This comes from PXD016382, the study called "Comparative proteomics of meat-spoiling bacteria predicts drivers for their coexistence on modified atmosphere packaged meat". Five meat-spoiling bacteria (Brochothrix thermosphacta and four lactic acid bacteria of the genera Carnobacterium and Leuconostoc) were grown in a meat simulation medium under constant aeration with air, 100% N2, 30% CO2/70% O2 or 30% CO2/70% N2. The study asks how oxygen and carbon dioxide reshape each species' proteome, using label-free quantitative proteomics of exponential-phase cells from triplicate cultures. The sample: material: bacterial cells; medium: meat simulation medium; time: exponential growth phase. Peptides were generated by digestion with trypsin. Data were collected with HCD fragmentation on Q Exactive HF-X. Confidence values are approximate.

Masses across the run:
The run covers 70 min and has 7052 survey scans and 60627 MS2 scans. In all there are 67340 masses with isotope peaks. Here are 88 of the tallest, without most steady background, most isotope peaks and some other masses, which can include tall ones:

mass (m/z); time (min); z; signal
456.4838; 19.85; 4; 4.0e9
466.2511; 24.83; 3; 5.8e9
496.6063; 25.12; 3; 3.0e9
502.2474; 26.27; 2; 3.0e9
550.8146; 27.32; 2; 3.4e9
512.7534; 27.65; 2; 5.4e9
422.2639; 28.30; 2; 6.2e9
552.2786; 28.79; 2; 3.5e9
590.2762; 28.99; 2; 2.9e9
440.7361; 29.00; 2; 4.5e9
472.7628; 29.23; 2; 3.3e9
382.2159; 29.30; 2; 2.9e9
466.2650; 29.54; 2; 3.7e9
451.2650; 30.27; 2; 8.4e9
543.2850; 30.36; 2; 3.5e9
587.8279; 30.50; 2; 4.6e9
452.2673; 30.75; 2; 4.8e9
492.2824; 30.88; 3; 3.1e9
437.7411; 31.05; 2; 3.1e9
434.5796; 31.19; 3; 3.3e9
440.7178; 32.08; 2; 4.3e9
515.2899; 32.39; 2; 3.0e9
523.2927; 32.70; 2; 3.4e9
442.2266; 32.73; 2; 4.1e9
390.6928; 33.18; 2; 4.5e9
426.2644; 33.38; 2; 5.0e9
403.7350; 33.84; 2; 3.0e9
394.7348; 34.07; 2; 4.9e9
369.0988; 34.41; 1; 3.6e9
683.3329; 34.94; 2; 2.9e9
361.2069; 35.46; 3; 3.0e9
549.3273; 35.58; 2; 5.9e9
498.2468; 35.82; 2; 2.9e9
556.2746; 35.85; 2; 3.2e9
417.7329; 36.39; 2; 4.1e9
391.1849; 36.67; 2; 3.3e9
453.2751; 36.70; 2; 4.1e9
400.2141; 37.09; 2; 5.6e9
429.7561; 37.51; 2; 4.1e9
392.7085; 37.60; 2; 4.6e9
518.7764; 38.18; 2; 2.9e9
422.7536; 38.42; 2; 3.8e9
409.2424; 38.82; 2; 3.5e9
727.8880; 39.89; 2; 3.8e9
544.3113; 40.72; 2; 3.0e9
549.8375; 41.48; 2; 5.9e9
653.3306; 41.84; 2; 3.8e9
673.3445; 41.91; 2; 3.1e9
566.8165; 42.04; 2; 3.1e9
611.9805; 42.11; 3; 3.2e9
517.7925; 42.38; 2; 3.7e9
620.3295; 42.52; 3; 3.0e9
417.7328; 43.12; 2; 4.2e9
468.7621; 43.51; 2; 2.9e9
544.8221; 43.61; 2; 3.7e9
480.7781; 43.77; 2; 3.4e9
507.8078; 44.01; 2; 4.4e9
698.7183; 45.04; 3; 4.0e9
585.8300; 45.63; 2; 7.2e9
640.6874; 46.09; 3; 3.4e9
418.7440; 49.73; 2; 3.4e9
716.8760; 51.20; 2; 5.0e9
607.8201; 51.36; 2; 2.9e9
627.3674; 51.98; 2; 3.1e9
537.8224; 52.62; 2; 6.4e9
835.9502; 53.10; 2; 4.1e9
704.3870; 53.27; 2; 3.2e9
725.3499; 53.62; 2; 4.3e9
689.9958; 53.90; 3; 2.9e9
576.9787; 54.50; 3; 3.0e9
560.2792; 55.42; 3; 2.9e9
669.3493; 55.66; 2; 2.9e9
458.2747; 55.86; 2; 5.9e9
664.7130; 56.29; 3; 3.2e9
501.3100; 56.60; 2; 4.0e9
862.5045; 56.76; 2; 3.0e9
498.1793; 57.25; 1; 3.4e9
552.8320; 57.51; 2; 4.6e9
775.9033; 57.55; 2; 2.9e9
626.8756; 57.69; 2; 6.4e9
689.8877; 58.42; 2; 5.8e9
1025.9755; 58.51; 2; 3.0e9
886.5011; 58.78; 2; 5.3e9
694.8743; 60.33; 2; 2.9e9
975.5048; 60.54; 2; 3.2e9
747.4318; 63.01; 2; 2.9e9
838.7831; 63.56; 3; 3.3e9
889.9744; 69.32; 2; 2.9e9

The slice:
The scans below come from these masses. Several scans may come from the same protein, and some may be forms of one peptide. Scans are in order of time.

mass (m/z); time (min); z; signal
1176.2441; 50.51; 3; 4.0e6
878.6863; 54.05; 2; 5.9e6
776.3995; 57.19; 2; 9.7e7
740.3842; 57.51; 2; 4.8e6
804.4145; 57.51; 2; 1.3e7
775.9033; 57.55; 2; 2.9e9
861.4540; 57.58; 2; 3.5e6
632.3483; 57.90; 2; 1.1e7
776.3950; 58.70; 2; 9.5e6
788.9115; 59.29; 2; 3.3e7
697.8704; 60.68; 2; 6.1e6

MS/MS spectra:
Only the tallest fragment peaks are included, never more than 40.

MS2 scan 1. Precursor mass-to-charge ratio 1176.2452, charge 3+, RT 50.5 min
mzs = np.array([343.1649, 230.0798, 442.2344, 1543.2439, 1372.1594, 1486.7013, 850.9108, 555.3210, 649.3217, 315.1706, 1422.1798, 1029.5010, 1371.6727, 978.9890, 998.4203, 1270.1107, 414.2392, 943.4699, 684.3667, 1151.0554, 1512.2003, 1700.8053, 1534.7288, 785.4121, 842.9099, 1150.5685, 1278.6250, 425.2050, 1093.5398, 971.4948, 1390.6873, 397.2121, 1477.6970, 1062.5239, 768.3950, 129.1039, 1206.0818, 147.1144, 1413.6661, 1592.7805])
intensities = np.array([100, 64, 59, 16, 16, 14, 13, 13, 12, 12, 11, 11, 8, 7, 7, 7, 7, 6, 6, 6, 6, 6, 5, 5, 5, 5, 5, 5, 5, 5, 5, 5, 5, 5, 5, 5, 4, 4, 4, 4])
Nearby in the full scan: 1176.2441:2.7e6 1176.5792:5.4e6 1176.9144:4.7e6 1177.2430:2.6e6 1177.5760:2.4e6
Ion assignments:
343.1649: b(3)+
230.0798: b(2)+
442.2344: b(4)+
1543.2439: y(28)++
1486.7013: y(27)++
850.9108: y(16)++
555.3210: b(5)+
649.3217: y(6)+
315.1706: a(3)+
1422.1798: y(26)++
1371.6727: y(25)++
978.9890: y(19)++
998.4203: y(9)+
1270.1107: y(24)-NH3++
414.2392: a(4)+
943.4699: y(18)++
684.3667: b(6)+
1700.8053: y(16)+
1534.7288: y(28)-NH3++
785.4121: b(7)+
1150.5685: y(22)++
1278.6250: y(24)++
425.2050: b(4)-NH3+
971.4948: b(8)+
1477.6970: y(27)-H2O++
768.3950: b(7)-NH3+
129.1039: y(1)-H2O+
1206.0818: y(23)-NH3++
147.1144: y(1)+
1413.6661: y(26)-NH3++
1592.7805: y(29)++
Peptide call: DNLVIETWQQDEVAGKPGAINHISM(ox)DTTNADK
Est. probability: 90%
Other contenders: none close
Protein: VOC family protein (KII88_01870, A0AB35FXA3)

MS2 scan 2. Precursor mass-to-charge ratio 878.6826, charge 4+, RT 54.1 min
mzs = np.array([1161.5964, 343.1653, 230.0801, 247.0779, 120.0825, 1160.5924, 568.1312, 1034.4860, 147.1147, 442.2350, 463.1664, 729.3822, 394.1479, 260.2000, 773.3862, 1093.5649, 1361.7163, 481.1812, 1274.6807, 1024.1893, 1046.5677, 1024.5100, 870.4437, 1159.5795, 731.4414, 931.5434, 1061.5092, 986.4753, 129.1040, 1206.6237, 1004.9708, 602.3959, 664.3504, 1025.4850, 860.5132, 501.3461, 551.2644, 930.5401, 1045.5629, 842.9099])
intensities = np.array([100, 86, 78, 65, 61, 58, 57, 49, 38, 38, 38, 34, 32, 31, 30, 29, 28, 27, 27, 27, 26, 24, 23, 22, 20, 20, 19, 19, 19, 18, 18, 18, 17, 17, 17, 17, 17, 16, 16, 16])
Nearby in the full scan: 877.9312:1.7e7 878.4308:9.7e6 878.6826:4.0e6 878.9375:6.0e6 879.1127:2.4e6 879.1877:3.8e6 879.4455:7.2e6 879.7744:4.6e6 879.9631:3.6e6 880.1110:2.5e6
Ion assignments:
343.1653: b(3)+
230.0801: b(2)+
147.1147: y(1)+
442.2350: b(4)+
986.4753: y(27)+++
129.1040: y(1)-H2O+
842.9099: y(16)++
Peptide call: DNLVIETWQ(deam)QDEVAGKPGAINHISMDTTNADK
Est. probability: 15%
Other contenders: DNLVIETWQQ(deam)DEVAGKPGAINHISMDTTNADK, 15%; DNLVIETWQQDEVAGKPGAINHISMDTTNADK picked at isotope +1, 15%; DNLVIETWQQDEVAGKPGAIN(deam)HISMDTTNADK, 5%; something else, 50%
Protein: VOC family protein (KII88_01870, A0AB35FXA3), if the peptide is right

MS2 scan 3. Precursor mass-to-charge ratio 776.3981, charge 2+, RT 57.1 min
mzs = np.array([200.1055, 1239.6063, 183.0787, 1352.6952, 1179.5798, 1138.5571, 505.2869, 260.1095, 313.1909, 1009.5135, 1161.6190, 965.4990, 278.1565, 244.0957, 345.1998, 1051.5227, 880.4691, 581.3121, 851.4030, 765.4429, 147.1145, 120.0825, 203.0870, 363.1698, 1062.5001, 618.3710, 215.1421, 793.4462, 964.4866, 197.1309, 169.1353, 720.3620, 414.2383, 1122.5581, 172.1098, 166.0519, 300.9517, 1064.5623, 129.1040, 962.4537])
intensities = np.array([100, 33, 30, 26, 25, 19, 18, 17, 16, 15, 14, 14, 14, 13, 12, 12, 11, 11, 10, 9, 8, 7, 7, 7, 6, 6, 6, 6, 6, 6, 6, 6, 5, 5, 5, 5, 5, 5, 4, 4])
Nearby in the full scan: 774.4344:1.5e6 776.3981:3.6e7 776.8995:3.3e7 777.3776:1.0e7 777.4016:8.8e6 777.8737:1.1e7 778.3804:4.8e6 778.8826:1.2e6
Ion assignments:
200.1055: b(2)+
1239.6063: y(10)+
183.0787: b(2)-NH3+
1352.6952: y(11)+
1138.5571: y(9)+
505.2869: y(4)+
313.1909: b(3)+
1009.5135: y(8)+
278.1565: y(2)+
880.4691: y(7)+
765.4429: y(6)+
147.1145: y(1)+
120.0825: imm F
618.3710: y(5)+
215.1421: internal LT
197.1309: internal LT-H2O
414.2383: b(4)+
172.1098: a(2)+
129.1040: y(1)-H2O+
Peptide call: AQLTEEDFINIMK
Est. probability: 90%
Other contenders: none close
Protein: 2-oxoisovalerate dehydrogenase subunit alpha (KII88_07220, A0AB35G166)

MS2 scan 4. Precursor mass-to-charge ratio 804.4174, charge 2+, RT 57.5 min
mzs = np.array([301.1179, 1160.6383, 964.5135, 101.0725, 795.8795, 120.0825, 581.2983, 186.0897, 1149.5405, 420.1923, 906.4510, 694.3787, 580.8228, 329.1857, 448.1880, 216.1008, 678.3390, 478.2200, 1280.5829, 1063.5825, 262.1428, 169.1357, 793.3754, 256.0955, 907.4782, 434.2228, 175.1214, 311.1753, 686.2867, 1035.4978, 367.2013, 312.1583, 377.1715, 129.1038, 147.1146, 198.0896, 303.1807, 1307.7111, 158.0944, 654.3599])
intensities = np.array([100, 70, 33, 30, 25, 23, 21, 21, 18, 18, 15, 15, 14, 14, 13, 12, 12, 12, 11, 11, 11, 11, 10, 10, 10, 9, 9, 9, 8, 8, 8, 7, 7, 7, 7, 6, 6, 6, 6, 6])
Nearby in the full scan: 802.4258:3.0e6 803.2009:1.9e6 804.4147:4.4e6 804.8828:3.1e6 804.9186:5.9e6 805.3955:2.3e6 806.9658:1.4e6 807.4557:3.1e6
Ion assignments:
301.1179: b(3)+
1160.6383: y(10)+
964.5135: y(8)+
101.0725: a(1)+
120.0825: imm F
581.2983: y(4)+
186.0897: b(2)+
420.1923: a(4)+
694.3787: y(5)+
580.8228: y(10)++
448.1880: b(4)+
1063.5825: y(9)+
434.2228: y(3)+
175.1214: y(1)+
303.1807: y(2)+
1307.7111: y(11)+
158.0944: a(2)+
654.3599: y(11)++
Peptide call: (cam)-AGDFPVGNVIFMQR
Est. probability: 70%
Other contenders: something else, 30%
Protein: VOC family protein (KII88_01870, A0AB35FXA3), if the peptide is right

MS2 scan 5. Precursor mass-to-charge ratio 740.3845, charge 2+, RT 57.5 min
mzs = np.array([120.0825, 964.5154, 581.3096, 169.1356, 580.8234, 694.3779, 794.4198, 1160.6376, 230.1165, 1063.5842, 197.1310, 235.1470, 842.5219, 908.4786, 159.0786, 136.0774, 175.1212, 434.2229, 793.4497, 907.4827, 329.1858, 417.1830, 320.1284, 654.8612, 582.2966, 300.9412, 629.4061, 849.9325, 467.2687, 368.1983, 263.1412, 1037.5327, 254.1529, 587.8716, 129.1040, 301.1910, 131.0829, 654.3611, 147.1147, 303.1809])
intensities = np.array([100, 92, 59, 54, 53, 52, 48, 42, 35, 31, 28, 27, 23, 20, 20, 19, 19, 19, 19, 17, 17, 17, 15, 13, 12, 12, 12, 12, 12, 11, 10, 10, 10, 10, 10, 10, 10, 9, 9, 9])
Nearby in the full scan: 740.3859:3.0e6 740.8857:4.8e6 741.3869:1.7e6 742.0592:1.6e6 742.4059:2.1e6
Ion assignments:
120.0825: imm F
964.5154: y(8)+
169.1356: internal PV-CO
580.8234: y(10)++
694.3779: y(5)+
1160.6376: y(10)+
1063.5842: y(9)+
197.1310: internal PV
175.1212: y(1)+
434.2229: y(3)+
793.4497: y(6)+
417.1830: b(4)+
320.1284: b(3)+
654.8612: y(11)++ isotope
467.2687: internal PVGNV
368.1983: internal PVGN
254.1529: internal PVG
654.3611: y(11)++
303.1809: y(2)+
Peptide call: GDFPVGNVIFMQR
Est. probability: 99%
Other contenders: none close
Protein: VOC family protein (KII88_01870, A0AB35FXA3)

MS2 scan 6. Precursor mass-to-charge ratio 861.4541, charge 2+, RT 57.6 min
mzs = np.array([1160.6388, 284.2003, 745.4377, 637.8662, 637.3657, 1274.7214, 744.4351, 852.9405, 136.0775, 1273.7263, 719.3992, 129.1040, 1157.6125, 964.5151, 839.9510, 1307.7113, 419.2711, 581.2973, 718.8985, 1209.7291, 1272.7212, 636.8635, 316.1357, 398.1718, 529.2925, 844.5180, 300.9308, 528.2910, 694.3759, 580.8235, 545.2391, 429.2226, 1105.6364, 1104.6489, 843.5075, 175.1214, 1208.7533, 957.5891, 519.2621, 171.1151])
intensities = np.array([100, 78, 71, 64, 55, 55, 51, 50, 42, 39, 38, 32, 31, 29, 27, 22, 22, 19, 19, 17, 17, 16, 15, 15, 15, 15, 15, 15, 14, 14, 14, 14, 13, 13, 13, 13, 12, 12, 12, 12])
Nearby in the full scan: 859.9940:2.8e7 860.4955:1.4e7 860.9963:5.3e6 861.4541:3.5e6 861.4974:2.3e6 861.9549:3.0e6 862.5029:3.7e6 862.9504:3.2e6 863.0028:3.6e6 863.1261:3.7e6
Ion assignments: -
Peptide call: none found

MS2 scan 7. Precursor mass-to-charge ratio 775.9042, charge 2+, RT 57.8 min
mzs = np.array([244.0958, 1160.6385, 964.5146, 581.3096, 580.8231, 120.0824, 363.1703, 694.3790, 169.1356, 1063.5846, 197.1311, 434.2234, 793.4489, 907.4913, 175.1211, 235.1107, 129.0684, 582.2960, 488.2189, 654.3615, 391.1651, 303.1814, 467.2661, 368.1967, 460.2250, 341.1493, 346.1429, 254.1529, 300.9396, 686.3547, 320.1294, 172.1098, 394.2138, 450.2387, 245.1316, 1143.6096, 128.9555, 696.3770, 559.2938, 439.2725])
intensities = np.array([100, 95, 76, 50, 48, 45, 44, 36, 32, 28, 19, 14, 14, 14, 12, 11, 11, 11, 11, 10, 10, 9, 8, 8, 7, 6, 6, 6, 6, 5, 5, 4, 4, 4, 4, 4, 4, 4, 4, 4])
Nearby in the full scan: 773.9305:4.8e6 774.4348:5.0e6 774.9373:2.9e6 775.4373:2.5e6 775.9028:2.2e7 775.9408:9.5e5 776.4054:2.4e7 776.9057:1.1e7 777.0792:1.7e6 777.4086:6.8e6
Against scan 5, the neutral mass is about 71.04 Da heavier. Recurring here: scan 5's y(3)+, y(5)+, y(6)+, y(8)+, y(9)+, y(10)+, y(10)++ and y(11)++. Shifted by that mass: scan 5's b(3)+ to 391.1651 (b(4)+ here), b(4)+ to 488.2189 (b(5)+ here).
Ion assignments:
244.0958: b(3)+
1160.6385: y(10)+
964.5146: y(8)+
580.8231: y(10)++
120.0824: imm F
363.1703: a(4)+
694.3790: y(5)+
169.1356: internal PV-CO
1063.5846: y(9)+
197.1311: internal PV
434.2234: y(3)+
793.4489: y(6)+
907.4913: y(7)+
175.1211: y(1)+
129.0684: b(2)+
488.2189: b(5)+
654.3615: y(11)++
391.1651: b(4)+
303.1814: y(2)+
467.2661: internal PVGNV
368.1967: internal PVGN
460.2250: a(5)+
254.1529: internal PVG
320.1294: internal GDF
245.1316: internal FP
1143.6096: y(10)-NH3+
Peptide call: AGDFPVGNVIFMQR
Est. probability: 99%
Other contenders: none close
Protein: VOC family protein (KII88_01870, A0AB35FXA3)

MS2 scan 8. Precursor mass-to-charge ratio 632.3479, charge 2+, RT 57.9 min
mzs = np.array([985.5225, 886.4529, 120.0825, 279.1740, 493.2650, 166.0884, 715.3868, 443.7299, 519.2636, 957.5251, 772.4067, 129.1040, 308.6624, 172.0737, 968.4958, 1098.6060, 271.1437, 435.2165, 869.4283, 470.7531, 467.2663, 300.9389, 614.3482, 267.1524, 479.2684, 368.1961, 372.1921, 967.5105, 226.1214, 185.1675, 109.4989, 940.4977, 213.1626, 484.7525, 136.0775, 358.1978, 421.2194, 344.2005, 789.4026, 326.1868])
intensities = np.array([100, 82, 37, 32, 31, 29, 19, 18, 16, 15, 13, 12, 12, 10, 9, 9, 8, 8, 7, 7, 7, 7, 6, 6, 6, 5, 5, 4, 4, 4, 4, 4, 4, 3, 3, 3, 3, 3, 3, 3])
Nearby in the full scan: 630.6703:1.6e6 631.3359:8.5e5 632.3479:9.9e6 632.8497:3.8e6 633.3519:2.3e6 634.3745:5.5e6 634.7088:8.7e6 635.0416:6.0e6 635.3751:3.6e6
Ion assignments:
985.5225: b(10)+
886.4529: b(9)+
120.0825: imm F
279.1740: y(2)+
493.2650: b(10)++
166.0884: y(1)+
715.3868: b(7)+
443.7299: b(9)++
519.2636: b(5)+
957.5251: a(10)+
772.4067: b(8)+
308.6624: b(6)++
172.0737: internal GN
968.4958: b(10)-NH3+
1098.6060: b(11)+
271.1437: internal VGN
435.2165: b(9)-NH3++
869.4283: b(9)-NH3+
467.2663: internal PVGNV
368.1961: internal PVGN
372.1921: b(4)+
967.5105: b(10)-H2O+
185.1675: internal VI-CO
213.1626: internal VI
484.7525: b(10)-NH3++
358.1978: b(7)++
344.2005: internal FPV
Peptide call: KAGDFPVGNVIF
Est. probability: 99%
Other contenders: none close
Protein: VOC family protein (KII88_01870, A0AB35FXA3)

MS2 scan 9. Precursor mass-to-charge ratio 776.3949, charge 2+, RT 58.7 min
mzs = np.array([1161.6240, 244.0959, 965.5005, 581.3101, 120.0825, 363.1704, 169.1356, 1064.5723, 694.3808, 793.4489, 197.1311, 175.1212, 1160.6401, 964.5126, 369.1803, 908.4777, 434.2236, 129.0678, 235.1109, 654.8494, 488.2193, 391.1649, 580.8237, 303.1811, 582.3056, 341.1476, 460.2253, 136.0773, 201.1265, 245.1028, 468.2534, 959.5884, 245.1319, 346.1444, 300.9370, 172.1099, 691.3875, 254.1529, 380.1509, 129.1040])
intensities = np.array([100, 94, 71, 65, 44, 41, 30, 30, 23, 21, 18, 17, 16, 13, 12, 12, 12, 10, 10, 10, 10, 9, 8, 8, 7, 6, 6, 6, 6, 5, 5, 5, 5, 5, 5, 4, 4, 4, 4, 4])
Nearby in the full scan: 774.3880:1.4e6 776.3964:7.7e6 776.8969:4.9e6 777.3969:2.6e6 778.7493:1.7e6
Against scan 7, the neutral mass is about 0.98 Da heavier. Shared peaks include scan 7's b(3)+, b(4)+, b(5)+, y(1)+, y(2)+, y(3)+, y(5)+ and y(6)+. Shifted by that mass, divided by the ion's charge: scan 7's y(7)+ to 908.4777, y(8)+ to 965.5005, y(9)+ to 1064.5723, y(10)+ to 1161.6240, y(10)++ to 581.3101.
Ion assignments:
1161.6240: y(10)+
244.0959: b(3)+
965.5005: y(8)+
581.3101: y(10)++
120.0825: imm F
363.1704: a(4)+
169.1356: internal PV-CO
1064.5723: y(9)+
694.3808: y(5)+
793.4489: y(6)+
197.1311: internal PV
175.1212: y(1)+
369.1803: internal PVGN(deam)
908.4777: y(7)+
434.2236: y(3)+
129.0678: b(2)+
654.8494: y(11)++
488.2193: b(5)+
391.1649: b(4)+
303.1811: y(2)+
460.2253: a(5)+
468.2534: internal PVGN(deam)V
245.1319: internal FP
254.1529: internal PVG
Peptide call: AGDFPVGN(deam)VIFMQR
Est. probability: 99%
Other contenders: none close
Protein: VOC family protein (KII88_01870, A0AB35FXA3)

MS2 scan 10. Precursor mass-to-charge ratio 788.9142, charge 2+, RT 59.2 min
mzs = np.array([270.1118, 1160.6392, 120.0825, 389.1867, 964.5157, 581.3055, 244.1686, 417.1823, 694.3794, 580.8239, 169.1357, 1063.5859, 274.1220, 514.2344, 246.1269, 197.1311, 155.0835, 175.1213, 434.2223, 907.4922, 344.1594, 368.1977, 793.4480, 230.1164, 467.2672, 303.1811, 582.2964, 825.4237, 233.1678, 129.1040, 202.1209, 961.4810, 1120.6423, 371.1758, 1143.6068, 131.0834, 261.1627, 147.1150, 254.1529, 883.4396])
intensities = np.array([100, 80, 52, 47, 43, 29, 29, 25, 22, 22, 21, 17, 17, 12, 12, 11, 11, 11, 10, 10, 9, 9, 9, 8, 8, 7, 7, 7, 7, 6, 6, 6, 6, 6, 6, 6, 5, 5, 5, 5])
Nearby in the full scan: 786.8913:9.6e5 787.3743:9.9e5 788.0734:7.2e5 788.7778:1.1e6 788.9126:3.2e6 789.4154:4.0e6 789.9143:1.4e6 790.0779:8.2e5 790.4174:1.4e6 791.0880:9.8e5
Compared with scan 7, the neutral mass is about 26.02 Da heavier. The peaks in common include scan 7's y(3)+, y(5)+, y(6)+, y(7)+, y(8)+, y(9)+, y(10)+ and y(10)++. Moved by the same mass: scan 7's b(2)+ to 155.0835, b(3)+ to 270.1118, b(4)+ to 417.1823, b(5)+ to 514.2344.
Ion assignments:
270.1118: b(3)+
1160.6392: y(10)+
120.0825: imm F
389.1867: a(4)+
964.5157: y(8)+
417.1823: b(4)+
694.3794: y(5)+
580.8239: y(10)++
169.1357: internal PV-CO
1063.5859: y(9)+
514.2344: b(5)+
197.1311: internal PV
155.0835: b(2)+
175.1213: y(1)+
434.2223: y(3)+
907.4922: y(7)+
368.1977: internal PVGN
793.4480: y(6)+
467.2672: internal PVGNV
303.1811: y(2)+
233.1678: internal IF-CO
1143.6068: y(10)-NH3+
261.1627: internal IF
254.1529: internal PVG
883.4396: b(9)+
Peptide call: (+26)-AGDFPVGNVIFMQR
Est. probability: 90%
Other contenders: none close
Protein: VOC family protein (KII88_01870, A0AB35FXA3)

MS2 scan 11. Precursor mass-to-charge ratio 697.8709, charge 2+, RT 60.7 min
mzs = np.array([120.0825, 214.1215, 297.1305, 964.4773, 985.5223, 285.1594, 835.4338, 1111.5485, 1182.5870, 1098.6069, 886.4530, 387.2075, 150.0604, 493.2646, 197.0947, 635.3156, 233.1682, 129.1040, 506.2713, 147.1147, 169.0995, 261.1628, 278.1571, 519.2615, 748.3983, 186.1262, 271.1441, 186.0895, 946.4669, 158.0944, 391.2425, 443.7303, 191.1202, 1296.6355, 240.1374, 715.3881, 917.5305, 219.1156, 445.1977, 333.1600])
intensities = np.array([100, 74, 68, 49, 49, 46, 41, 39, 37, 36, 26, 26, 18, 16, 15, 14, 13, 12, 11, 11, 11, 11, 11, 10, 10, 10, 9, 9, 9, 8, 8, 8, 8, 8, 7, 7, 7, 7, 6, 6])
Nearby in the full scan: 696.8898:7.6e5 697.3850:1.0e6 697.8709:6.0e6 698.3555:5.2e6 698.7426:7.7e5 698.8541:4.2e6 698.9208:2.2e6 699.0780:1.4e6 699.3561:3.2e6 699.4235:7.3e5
Relative to scan 8, the neutral mass is about 131.05 Da heavier. Recurring here: that scan's b(5)+, b(7)+, b(9)+, b(9)++, b(10)+, b(10)++ and b(11)+. Shifted by that mass: that scan's y(1)+ to 297.1305 (y(2)+ here).
Ion assignments:
120.0825: imm F
297.1305: y(2)+
985.5223: b(10)+
1098.6069: b(11)+
886.4530: b(9)+
150.0604: y(1)+
493.2646: b(10)++
519.2615: b(5)+
271.1441: internal VGN
443.7303: b(9)++
240.1374: b(3)-NH3+
715.3881: b(7)+
Peptide call: KAGDFPVGNVIFM
Est. probability: 99%
Other contenders: none close
Protein: VOC family protein (KII88_01870, A0AB35FXA3)

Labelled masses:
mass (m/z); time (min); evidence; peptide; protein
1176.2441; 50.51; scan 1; DNLVIETWQQDEVAGKPGAINHISM(ox)DTTNADK; VOC family protein (A0AB35FXA3)
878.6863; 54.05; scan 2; DNLVIETWQ(deam)QDEVAGKPGAINHISMDTTNADK (only a guess); VOC family protein (A0AB35FXA3), if the peptide is right
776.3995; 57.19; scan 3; AQLTEEDFINIMK; 2-oxoisovalerate dehydrogenase subunit alpha (A0AB35G166)
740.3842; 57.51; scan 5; GDFPVGNVIFMQR; VOC family protein (A0AB35FXA3)
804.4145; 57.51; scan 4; (cam)-AGDFPVGNVIFMQR (uncertain); VOC family protein (A0AB35FXA3), if the peptide is right
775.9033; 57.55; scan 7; AGDFPVGNVIFMQR; VOC family protein (A0AB35FXA3)
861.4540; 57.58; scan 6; unlabelled; -
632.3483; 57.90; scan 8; KAGDFPVGNVIF; VOC family protein (A0AB35FXA3)
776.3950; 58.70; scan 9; AGDFPVGN(deam)VIFMQR; VOC family protein (A0AB35FXA3)
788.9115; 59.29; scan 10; (+26)-AGDFPVGNVIFMQR; VOC family protein (A0AB35FXA3)
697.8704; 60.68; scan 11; KAGDFPVGNVIFM; VOC family protein (A0AB35FXA3)

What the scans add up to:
- Scans 1, 5, 7, 8, 9, 10 and 11: 5 peptides of VOC family protein (KII88_01870, A0AB35FXA3). These scans cover residues 34-80 of its 127 residues. Scans 2 and 4 may belong here too.